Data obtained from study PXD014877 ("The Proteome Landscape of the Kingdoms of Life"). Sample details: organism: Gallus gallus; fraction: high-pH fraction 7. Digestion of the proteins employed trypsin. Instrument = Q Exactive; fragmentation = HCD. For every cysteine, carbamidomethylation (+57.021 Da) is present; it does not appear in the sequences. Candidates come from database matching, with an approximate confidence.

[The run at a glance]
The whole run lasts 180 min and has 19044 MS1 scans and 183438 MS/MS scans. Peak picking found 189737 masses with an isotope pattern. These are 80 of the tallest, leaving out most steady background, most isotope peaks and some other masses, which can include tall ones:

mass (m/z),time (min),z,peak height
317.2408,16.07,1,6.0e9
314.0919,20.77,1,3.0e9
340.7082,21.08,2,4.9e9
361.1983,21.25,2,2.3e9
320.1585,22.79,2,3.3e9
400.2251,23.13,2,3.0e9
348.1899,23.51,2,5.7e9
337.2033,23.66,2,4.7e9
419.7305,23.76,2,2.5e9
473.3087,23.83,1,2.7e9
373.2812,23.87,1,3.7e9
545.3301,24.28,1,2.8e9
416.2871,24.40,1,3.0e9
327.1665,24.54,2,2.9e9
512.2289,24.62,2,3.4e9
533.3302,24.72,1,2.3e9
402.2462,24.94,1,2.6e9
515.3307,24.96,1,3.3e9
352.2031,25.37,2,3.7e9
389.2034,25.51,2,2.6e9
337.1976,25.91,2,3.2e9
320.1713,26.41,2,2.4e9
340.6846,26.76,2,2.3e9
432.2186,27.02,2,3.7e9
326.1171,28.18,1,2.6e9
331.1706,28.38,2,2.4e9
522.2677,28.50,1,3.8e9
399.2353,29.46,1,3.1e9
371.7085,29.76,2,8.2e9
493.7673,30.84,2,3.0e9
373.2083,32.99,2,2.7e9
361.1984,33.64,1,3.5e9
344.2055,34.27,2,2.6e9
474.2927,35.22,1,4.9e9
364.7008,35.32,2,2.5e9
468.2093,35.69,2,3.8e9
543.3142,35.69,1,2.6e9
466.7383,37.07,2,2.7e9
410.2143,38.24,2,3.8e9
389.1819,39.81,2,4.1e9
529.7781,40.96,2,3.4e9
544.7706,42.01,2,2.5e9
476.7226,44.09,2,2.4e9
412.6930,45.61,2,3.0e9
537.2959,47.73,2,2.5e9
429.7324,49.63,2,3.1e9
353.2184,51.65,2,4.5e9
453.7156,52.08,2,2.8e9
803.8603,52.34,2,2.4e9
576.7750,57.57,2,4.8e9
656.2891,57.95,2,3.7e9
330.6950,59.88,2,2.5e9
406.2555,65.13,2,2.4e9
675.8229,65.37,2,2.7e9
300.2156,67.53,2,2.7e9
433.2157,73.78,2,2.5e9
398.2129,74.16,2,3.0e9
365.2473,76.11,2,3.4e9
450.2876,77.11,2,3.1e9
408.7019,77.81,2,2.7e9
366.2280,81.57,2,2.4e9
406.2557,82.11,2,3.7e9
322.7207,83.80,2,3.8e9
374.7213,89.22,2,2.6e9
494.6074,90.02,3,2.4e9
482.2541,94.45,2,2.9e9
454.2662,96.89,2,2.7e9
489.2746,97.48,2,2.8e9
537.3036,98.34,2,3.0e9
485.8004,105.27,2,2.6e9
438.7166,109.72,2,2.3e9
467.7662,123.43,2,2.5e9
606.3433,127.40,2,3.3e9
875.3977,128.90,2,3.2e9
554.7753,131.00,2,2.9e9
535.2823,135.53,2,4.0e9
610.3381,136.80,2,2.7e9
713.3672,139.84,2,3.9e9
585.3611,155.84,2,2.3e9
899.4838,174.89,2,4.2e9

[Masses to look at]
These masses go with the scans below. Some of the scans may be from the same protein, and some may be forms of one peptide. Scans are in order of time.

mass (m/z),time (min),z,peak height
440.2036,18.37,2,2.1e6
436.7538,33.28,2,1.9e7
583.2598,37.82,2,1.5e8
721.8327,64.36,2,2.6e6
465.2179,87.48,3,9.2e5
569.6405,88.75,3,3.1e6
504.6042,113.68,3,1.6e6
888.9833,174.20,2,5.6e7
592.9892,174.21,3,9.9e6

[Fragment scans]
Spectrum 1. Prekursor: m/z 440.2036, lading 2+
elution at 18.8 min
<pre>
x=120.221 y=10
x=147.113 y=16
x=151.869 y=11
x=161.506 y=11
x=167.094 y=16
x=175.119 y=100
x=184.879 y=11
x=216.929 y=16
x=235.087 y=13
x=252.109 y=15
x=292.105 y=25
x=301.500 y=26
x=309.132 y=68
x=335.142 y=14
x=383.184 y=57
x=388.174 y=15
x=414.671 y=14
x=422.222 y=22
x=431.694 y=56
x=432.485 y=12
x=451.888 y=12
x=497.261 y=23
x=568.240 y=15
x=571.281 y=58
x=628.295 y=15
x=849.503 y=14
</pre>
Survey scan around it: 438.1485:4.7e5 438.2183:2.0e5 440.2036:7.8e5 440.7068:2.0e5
Peak labels: none made
Call: no reliable match

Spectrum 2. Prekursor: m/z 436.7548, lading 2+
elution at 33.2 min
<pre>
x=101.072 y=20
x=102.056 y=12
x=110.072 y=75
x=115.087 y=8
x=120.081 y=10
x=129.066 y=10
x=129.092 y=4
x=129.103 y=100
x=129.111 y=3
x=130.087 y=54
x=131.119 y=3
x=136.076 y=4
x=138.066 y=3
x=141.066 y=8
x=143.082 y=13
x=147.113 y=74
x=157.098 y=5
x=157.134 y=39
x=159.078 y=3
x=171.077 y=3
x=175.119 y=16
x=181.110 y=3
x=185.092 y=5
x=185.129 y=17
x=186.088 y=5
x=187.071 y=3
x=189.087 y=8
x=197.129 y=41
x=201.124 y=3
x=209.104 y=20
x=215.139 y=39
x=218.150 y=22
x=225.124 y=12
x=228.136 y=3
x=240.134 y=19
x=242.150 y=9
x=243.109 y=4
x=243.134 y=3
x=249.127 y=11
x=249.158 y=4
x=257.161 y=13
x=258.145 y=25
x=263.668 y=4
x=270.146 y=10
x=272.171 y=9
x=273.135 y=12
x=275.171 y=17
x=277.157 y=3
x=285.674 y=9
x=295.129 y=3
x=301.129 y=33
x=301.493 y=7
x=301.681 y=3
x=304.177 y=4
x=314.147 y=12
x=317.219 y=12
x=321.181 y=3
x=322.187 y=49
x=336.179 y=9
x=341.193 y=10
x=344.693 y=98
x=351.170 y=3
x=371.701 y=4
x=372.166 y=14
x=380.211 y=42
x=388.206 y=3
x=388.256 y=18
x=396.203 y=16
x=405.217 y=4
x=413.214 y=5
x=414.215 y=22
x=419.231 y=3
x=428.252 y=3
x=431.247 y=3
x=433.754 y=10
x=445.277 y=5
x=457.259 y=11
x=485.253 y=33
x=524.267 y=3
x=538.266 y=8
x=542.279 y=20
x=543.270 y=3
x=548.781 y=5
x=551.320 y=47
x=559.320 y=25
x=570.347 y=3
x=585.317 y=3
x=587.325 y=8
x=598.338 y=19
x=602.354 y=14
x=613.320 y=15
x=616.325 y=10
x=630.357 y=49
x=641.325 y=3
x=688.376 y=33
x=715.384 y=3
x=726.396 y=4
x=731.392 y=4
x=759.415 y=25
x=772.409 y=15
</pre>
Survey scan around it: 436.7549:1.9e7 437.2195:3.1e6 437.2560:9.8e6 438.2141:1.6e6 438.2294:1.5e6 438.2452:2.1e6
Peak labels: 147.11 (y1) | 275.17 (y2) | 388.26 (y3) | 551.32 (y4) | 688.38 (y5) | 344.69 (y5^2+) | 759.42 (y6) | 380.21 (y6^2+) | 185.13 (b2) | 322.19 (b3) | 485.25 (b4) | 598.34 (b5) | 726.40 (b6) | 129.10 (y1-H2O) | 130.09 (y1-NH3) | 257.16 (y2-H2O) | 258.15 (y2-NH3) | 336.18 (y5-NH3^2+) | 371.70 (y6-NH3^2+) | 304.18 (b3-H2O) | 157.13 (a2) | 457.26 (a4) | 181.11 (AH-CO internal) | 209.10 (AH internal) | 242.15 (LQ internal) | 249.16 (YL-CO internal) | 273.14 (HY-CO internal) | 277.16 (YL internal) | 301.13 (HY internal) | 372.17 (AHY internal) | 405.22 (YLQ internal) | 414.22 (HYL internal) | 101.07 (imm(Q)) | 110.07 (imm(H)) | 136.08 (imm(Y))
Call: LAHYLQK
Match probability: 99%
From: CTP synthase (CTPS1, A0A8V0YQ26)

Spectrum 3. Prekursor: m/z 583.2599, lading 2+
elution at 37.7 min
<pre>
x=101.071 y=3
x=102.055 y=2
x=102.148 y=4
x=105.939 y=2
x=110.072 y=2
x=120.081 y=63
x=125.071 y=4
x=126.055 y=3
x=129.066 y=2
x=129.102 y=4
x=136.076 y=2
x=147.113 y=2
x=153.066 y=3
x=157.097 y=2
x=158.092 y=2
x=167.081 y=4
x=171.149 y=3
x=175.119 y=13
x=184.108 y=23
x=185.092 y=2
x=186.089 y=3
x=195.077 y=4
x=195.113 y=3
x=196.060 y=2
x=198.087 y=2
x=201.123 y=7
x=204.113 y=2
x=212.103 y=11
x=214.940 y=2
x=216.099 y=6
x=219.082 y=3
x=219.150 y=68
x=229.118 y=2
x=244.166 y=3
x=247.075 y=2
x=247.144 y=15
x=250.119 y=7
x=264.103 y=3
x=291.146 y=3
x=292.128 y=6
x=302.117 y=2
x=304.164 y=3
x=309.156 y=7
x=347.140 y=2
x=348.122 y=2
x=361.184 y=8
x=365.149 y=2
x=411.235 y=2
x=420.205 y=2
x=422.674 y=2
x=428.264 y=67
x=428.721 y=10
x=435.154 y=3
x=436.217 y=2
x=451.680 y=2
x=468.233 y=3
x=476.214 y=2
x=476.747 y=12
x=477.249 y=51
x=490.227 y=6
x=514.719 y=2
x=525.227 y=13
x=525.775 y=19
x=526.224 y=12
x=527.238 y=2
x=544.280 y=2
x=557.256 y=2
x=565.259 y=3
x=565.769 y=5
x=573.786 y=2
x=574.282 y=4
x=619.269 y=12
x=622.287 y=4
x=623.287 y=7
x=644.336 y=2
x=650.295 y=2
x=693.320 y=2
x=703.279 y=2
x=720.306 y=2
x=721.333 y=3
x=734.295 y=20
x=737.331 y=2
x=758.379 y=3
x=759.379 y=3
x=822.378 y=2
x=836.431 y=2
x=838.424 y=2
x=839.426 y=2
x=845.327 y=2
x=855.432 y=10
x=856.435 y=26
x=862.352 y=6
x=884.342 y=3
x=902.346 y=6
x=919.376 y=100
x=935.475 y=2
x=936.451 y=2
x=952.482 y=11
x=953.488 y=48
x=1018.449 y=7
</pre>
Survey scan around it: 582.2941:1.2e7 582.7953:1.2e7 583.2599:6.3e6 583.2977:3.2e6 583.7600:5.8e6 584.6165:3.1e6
Peak labels: 175.12 (y1) | 361.18 (y3) | 490.23 (y4) | 619.27 (y5) | 734.30 (y6) | 919.38 (y8) | 1018.45 (y9) | 247.14 (b2) | 304.16 (b3) | 862.35 (b8) | 158.09 (y1-NH3) | 422.67 (y7-H2O^2+) | 902.35 (y8-NH3) | 451.68 (y8-NH3^2+) | 845.33 (b8-NH3) | 219.15 (a2) | 101.07 (imm(Q)) | 102.06 (imm(E)) | 120.08 (imm(F))
Call: FVGQDEEGER
Match probability: 99%
From: CTP synthase (CTPS1, A0A8V0YQ26)
Apparently also in the isolation window: NPPPNTDPGVR/2 at m/z 582.29, with 212.10 (b2) | 309.16 (b3) | 428.26 (y4) | 644.34 (y6) | 758.38 (y7) | 855.43 (y8) | 952.48 (y9)

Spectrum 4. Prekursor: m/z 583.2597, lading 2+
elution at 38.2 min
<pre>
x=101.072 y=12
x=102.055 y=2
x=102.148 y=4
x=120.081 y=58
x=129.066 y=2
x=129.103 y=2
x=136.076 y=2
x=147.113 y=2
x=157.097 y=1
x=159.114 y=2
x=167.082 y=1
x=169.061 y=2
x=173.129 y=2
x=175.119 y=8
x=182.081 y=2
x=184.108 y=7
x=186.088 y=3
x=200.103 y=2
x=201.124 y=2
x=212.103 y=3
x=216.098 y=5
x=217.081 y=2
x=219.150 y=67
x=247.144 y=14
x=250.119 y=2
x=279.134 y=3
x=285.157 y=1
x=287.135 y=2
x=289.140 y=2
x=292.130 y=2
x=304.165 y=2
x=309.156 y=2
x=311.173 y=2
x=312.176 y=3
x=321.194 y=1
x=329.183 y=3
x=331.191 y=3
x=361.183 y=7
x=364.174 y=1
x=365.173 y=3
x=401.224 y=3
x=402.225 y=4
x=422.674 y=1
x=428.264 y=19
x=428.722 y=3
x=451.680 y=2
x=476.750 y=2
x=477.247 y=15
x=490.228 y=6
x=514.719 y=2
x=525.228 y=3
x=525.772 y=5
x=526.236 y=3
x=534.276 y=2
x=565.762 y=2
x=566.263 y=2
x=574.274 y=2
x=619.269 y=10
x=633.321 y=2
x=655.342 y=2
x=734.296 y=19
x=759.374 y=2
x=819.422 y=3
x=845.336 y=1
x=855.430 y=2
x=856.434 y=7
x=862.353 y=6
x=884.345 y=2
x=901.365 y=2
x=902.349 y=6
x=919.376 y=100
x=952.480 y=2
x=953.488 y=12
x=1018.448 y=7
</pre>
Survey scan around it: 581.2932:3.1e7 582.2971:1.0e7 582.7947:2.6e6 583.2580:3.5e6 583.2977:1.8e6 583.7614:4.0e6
Same precursor as scan 3. Recurring here: that scan's b8, y1, y3, y4, y5, y6, y8 and y9.
Peak labels: 175.12 (y1) | 361.18 (y3) | 490.23 (y4) | 619.27 (y5) | 734.30 (y6) | 919.38 (y8) | 1018.45 (y9) | 247.14 (b2) | 304.17 (b3) | 862.35 (b8) | 287.14 (y2-NH3) | 422.67 (y7-H2O^2+) | 901.37 (y8-H2O) | 902.35 (y8-NH3) | 451.68 (y8-NH3^2+) | 845.34 (b8-NH3) | 219.15 (a2) | 129.10 (VG-CO internal) | 157.10 (VG internal) | 186.09 (GQ internal) | 285.16 (VGQ internal) | 101.07 (imm(Q)) | 102.06 (imm(E)) | 120.08 (imm(F))
Call: FVGQDEEGER
Match probability: 99%
From: CTP synthase (CTPS1, A0A8V0YQ26)
Apparently also in the isolation window: NPPPNTDPGVR/2 at m/z 582.29, with 212.10 (b2) | 309.16 (b3) | 428.26 (y4) | 855.43 (y8) | 952.48 (y9)

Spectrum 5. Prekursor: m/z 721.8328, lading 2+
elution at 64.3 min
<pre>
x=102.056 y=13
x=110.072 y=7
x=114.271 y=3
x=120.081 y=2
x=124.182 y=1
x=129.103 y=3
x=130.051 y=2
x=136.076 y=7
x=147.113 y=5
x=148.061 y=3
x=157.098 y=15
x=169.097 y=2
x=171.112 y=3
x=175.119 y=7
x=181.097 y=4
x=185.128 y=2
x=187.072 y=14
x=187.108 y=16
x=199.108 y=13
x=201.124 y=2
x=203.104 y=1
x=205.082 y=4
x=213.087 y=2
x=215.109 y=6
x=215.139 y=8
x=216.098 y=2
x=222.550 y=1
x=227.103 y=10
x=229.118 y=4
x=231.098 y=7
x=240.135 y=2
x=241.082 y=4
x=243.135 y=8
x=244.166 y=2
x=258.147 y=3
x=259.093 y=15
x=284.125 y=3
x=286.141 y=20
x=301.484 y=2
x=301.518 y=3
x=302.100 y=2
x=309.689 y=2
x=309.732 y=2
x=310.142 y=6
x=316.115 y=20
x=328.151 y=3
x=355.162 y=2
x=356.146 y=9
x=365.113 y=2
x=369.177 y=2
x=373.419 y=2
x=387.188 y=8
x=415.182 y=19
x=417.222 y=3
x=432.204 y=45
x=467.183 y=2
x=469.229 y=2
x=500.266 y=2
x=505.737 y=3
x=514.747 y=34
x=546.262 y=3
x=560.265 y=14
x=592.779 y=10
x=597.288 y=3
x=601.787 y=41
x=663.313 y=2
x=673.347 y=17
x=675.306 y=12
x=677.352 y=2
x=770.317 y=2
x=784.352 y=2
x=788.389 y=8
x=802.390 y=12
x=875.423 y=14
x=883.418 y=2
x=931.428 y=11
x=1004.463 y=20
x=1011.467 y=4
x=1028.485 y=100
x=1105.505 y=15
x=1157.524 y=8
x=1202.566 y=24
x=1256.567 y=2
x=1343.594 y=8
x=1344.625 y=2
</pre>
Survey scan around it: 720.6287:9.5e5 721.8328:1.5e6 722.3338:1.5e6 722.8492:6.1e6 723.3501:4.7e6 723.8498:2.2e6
Peak labels: 175.12 (y1) | 432.20 (y3) | 560.27 (y4) | 673.35 (y5) | 802.39 (y6) | 931.43 (y7) | 1028.49 (y8) | 514.75 (y8^2+) | 1157.52 (y9) | 1343.59 (y11) | 157.10 (b2) | 286.14 (b3) | 415.18 (b4) | 770.32 (b7) | 1011.47 (b9) | 505.74 (y8-H2O^2+) | 129.10 (a2) | 258.15 (a3) | 387.19 (a4) | 187.07 (GE internal) | 199.11 (EP-CO internal) | 215.14 (EL-CO internal) | 227.10 (EP internal) | 231.10 (EE-CO internal) | 241.08 (EE-H2O internal) | 243.14 (EL internal) | 259.09 (EE internal) | 316.12 (GEE internal) | 356.15 (EEP internal) | 469.23 (PEEL internal) | 597.29 (PEELQ internal) | 102.06 (imm(E))
Call: VGEEPEELQPCR
Match probability: 99%
From: C2H2-type domain-containing protein (LOC426821, A0A8V0XII5)

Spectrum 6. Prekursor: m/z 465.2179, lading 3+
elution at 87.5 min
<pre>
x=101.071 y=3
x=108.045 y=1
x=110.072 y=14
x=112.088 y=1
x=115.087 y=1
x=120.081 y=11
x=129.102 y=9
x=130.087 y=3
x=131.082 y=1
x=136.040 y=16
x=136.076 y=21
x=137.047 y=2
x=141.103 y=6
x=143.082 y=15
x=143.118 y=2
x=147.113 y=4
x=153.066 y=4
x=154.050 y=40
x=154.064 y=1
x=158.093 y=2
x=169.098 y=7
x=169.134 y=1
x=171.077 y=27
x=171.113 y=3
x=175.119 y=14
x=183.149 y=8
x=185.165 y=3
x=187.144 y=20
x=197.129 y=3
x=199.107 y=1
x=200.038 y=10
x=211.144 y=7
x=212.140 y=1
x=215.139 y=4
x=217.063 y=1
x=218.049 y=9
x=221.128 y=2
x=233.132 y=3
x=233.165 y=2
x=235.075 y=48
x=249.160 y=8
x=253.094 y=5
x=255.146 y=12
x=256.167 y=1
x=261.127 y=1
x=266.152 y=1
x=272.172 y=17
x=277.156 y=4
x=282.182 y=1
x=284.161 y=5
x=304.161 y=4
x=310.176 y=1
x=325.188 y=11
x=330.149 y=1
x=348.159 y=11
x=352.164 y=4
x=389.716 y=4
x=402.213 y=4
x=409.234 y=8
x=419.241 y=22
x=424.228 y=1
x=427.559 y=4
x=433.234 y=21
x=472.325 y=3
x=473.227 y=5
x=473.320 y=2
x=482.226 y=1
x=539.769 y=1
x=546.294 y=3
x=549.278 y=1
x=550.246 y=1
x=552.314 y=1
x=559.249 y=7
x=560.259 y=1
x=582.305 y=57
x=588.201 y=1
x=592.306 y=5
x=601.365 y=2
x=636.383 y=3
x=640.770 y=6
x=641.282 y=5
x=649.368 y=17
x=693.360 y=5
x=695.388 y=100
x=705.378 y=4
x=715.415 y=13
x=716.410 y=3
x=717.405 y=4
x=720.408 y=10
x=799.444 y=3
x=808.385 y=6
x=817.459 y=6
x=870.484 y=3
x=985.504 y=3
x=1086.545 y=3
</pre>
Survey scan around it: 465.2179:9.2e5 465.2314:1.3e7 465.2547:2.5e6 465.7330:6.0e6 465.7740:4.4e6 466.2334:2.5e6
Peak labels: 175.12 (y1) | 304.16 (y2) | 546.29 (y4) | 693.36 (y5) | 808.39 (y6) | 473.23 (y7^2+) | 559.25 (y9^2+) | 277.16 (b2) | 158.09 (y1-NH3) | 550.25 (y9-H2O^2+) | 249.16 (a2) | 110.07 (imm(H)) | 112.09 (imm(R-NH3)) | 120.08 (imm(F)) | 136.08 (imm(Y))
Call: LYGDHDFLEER
Match probability: 90%
From: CTP synthase (CTPS1, A0A8V0YQ26)

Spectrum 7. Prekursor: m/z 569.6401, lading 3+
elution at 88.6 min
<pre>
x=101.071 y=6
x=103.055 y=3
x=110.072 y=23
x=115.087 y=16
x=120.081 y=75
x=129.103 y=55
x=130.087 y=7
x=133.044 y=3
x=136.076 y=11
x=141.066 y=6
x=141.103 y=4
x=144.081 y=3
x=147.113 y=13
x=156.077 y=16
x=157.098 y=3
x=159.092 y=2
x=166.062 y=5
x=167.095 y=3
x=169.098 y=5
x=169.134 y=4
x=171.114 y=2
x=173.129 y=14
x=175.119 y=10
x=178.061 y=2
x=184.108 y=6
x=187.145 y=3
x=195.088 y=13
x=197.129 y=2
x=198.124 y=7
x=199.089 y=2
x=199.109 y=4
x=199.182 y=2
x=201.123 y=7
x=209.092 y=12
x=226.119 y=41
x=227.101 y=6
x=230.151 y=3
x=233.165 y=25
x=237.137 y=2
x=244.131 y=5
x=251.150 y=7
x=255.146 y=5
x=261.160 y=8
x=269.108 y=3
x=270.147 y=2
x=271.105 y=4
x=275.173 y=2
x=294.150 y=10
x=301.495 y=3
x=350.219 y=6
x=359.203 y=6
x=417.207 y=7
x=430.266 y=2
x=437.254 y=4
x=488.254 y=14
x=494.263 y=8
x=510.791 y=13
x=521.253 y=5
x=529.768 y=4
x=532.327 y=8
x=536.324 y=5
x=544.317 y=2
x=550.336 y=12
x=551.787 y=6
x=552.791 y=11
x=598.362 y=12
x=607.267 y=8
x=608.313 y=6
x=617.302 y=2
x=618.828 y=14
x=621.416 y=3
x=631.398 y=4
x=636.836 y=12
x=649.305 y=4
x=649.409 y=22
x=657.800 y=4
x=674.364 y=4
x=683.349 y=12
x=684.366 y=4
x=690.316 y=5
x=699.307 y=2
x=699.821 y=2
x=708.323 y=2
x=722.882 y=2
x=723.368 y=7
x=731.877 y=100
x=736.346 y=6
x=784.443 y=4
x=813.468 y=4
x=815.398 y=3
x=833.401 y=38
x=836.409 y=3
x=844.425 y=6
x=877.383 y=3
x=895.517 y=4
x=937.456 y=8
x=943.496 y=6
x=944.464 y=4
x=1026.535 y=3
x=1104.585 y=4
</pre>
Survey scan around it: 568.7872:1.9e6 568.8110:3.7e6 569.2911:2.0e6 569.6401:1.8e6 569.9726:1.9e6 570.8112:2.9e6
Peak labels: 147.11 (y1) | 275.17 (y2) | 649.31 (y6) | 736.35 (y7) | 833.40 (y8) | 417.21 (y8^2+) | 529.77 (y10^2+) | 251.15 (b2) | 350.22 (b3) | 437.25 (b4) | 550.34 (b5) | 649.41 (b6) | 129.10 (y1-H2O) | 130.09 (y1-NH3) | 815.40 (y8-H2O) | 521.25 (y10-NH3^2+) | 532.33 (b5-H2O) | 631.40 (b6-H2O) | 101.07 (imm(Q)) | 110.07 (imm(H))
Call: IHVSLVPQPSSTGEQK
Match probability: 99%
From: CTP synthase (CTPS1, A0A8V0YQ26)

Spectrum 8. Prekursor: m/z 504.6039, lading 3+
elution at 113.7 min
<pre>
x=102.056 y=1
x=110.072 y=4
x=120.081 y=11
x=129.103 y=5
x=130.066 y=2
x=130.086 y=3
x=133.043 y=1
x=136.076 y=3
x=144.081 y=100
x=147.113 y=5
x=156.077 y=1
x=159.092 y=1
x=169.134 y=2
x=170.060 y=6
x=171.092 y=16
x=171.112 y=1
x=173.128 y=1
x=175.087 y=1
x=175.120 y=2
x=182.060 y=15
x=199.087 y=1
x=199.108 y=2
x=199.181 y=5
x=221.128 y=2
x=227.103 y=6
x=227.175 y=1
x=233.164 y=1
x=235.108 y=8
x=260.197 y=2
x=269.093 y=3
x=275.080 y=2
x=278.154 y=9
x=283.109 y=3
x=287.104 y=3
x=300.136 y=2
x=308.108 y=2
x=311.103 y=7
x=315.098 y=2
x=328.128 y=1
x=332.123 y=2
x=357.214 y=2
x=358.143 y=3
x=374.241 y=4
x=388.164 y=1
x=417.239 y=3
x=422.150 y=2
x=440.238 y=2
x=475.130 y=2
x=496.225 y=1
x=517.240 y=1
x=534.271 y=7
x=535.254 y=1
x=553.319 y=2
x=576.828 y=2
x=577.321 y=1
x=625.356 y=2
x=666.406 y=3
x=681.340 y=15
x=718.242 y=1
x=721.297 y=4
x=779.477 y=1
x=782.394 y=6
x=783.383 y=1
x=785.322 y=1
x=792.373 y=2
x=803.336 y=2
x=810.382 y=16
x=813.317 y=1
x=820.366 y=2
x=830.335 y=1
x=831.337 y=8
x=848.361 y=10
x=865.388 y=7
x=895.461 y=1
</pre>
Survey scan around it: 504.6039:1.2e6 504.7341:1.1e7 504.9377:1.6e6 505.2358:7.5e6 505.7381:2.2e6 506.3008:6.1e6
Peak labels: 175.12 (y1) | 440.24 (y3) | 553.32 (y4) | 666.41 (y5) | 576.83 (y10^2+) | 625.36 (y11^2+) | 417.24 (y11^3+) | 235.11 (a2) | 110.07 (imm(H)) | 120.08 (imm(F))
Call: DFPTSNALLLHQR
Match probability: 90%
From: C2H2-type domain-containing protein (LOC426821, A0A8V0XII5)

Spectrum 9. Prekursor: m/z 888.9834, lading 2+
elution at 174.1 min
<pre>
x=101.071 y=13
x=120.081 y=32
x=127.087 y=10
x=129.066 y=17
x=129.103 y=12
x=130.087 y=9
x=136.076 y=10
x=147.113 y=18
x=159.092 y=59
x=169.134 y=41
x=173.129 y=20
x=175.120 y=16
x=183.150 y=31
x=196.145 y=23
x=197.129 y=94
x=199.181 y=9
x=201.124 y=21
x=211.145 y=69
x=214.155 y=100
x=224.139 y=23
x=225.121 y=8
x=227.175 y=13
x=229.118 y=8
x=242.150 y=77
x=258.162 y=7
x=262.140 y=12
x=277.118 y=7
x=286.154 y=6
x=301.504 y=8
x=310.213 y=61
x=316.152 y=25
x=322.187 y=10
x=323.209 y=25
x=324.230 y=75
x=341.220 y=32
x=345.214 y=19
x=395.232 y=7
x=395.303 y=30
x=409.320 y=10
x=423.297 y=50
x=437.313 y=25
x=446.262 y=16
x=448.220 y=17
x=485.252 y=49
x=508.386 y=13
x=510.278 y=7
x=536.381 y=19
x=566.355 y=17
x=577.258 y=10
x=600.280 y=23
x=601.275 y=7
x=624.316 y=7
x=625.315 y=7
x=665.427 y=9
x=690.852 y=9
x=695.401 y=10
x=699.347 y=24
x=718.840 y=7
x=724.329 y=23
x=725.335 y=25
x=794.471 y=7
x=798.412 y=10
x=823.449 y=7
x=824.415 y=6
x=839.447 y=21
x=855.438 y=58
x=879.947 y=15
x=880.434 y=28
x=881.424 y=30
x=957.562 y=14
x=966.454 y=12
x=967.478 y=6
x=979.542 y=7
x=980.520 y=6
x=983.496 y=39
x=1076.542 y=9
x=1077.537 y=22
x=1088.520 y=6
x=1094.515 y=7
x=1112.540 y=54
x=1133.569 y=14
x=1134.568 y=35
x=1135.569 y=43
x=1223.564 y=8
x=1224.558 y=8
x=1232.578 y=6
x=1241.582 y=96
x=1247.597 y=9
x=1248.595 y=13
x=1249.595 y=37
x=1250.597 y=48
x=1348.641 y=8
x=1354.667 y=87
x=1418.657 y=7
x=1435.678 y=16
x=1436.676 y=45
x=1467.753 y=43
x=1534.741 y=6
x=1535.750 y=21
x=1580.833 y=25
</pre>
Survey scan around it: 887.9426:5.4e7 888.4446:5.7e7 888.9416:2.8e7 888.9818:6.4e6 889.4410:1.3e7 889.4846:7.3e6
Peak labels: 175.12 (y1) | 322.19 (y2) | 485.25 (y3) | 600.28 (y4) | 699.35 (y5) | 798.41 (y6) | 855.44 (y7) | 983.50 (y8) | 1112.54 (y9) | 1241.58 (y10) | 1354.67 (y11) | 1467.75 (y12) | 1580.83 (y13) | 839.45 (y14^2+) | 197.13 (b2) | 310.21 (b3) | 423.30 (b4) | 536.38 (b5) | 665.43 (b6) | 794.47 (b7) | 979.54 (b9) | 1223.56 (y10-H2O) | 1224.56 (y10-NH3) | 169.13 (a2) | 395.30 (a4) | 508.39 (a5) | 324.23 (PLL internal) | 437.31 (PLLL internal) | 566.36 (PLLLE internal) | 695.40 (PLLLEE internal) | 101.07 (imm(Q)) | 120.08 (imm(F)) | 136.08 (imm(Y))
Call: VPLLLEEQGVVDYFR
Match probability: 99%
From: CTP synthase (CTPS1, A0A8V0YQ26)

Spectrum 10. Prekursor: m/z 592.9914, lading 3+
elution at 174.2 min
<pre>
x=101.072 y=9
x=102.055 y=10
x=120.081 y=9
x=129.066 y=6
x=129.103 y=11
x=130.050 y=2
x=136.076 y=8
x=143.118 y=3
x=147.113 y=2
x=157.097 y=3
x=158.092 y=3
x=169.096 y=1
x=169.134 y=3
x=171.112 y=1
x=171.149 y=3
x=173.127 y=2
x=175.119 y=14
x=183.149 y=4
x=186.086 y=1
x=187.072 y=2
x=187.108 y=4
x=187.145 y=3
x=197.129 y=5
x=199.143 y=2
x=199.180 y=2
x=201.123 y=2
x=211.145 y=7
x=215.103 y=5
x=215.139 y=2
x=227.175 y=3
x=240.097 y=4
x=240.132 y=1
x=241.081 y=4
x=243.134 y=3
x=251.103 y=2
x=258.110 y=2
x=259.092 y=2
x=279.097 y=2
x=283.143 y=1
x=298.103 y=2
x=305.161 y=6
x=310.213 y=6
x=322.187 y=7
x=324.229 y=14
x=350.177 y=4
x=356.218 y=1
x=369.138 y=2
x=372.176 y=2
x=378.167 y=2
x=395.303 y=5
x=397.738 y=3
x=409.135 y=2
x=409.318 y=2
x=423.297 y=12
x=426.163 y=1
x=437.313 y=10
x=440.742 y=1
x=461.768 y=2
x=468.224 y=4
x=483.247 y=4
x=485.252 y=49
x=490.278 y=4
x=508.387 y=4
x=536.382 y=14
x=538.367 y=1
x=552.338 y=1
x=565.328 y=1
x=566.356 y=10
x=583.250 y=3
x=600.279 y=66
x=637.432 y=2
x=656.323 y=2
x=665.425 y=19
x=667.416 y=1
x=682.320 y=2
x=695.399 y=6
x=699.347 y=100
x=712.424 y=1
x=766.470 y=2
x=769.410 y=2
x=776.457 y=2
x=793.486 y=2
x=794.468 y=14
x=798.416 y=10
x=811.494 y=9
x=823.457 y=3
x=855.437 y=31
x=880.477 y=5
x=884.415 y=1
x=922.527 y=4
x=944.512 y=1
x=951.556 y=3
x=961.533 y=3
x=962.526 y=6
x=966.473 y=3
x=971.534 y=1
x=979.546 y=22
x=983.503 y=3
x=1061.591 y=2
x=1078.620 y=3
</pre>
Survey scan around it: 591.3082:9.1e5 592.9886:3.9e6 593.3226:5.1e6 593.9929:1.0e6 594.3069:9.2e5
The same neutral mass as scan 9, in a different charge state and at about the same time. Recurring here: scan 9's y1, y2, y3, y4, y5, y6, y7 and y8.
Peak labels: 175.12 (y1) | 322.19 (y2) | 485.25 (y3) | 600.28 (y4) | 699.35 (y5) | 350.18 (y5^2+) | 798.42 (y6) | 855.44 (y7) | 983.50 (y8) | 197.13 (b2) | 310.21 (b3) | 423.30 (b4) | 536.38 (b5) | 665.43 (b6) | 794.47 (b7) | 922.53 (b8) | 979.55 (b9) | 1078.62 (b10) | 158.09 (y1-NH3) | 305.16 (y2-NH3) | 468.22 (y3-NH3) | 583.25 (y4-NH3) | 682.32 (y5-NH3) | 966.47 (y8-NH3) | 483.25 (y8-H2O^2+) | 776.46 (b7-H2O) | 961.53 (b9-H2O) | 962.53 (b9-NH3) | 1061.59 (b10-NH3) | 169.13 (a2) | 395.30 (a4) | 508.39 (a5) | 637.43 (a6) | 766.47 (a7) | 951.56 (a9) | 129.10 (GV-CO internal) | 157.10 (GV internal) | 171.15 (VV-CO internal) | 183.15 (PL-CO internal) | 186.09 (QG internal) | 187.11 (VD-CO internal) | 199.14 (VV internal) | 199.18 (LL-CO internal) | 211.15 (PL internal) | 215.10 (VD internal) | 215.14 (LE-CO internal) | 227.18 (LL internal) | 240.10 (EQ-H2O internal) | 241.08 (EE-H2O internal) | 243.13 (LE internal) | 251.10 (DY-CO internal) | 258.11 (EQ internal) | 259.09 (EE internal) | 279.10 (DY internal) | 324.23 (PLL internal) | 356.22 (LLE internal) | 372.18 (LEE internal) | 378.17 (VDY internal) | 426.16 (DYF internal) | 437.31 (PLLL internal) | 566.36 (PLLLE internal) | 695.40 (PLLLEE internal) | 101.07 (imm(Q)) | 102.06 (imm(E)) | 120.08 (imm(F)) | 136.08 (imm(Y))
Call: VPLLLEEQGVVDYFR
Match probability: 95%
Not ruled out: PVLLLEEQGVVDYFR (prob. 5%)
These differ by one swap of neighbours.
From: CTP synthase (CTPS1, A0A8V0YQ26)

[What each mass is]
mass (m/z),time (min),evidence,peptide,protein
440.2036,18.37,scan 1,no label,-
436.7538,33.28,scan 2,LAHYLQK,CTPS1
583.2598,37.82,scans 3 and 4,FVGQDEEGER,CTPS1
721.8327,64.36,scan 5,VGEEPEELQPCR,C2H2-type domain-containing protein (A0A8V0XII5)
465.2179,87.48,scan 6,LYGDHDFLEER,CTPS1
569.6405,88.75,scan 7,IHVSLVPQPSSTGEQK,CTPS1
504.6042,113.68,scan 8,DFPTSNALLLHQR,C2H2-type domain-containing protein (A0A8V0XII5)
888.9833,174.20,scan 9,VPLLLEEQGVVDYFR,CTPS1
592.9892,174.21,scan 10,VPLLLEEQGVVDYFR,CTPS1

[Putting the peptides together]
- Scans 2, 3, 4, 6, 7, 9 and 10: 5 peptides of CTP synthase (CTPS1, A0A8V0YQ26). These scans cover residues 206-221, 281-295, 495-505, 555-564 and 607-613 of its 647 residues.
- Scans 5 and 8: 2 peptides of C2H2-type domain-containing protein (LOC426821, A0A8V0XII5). These scans cover residues 82-93 and 364-376 of its 549 residues.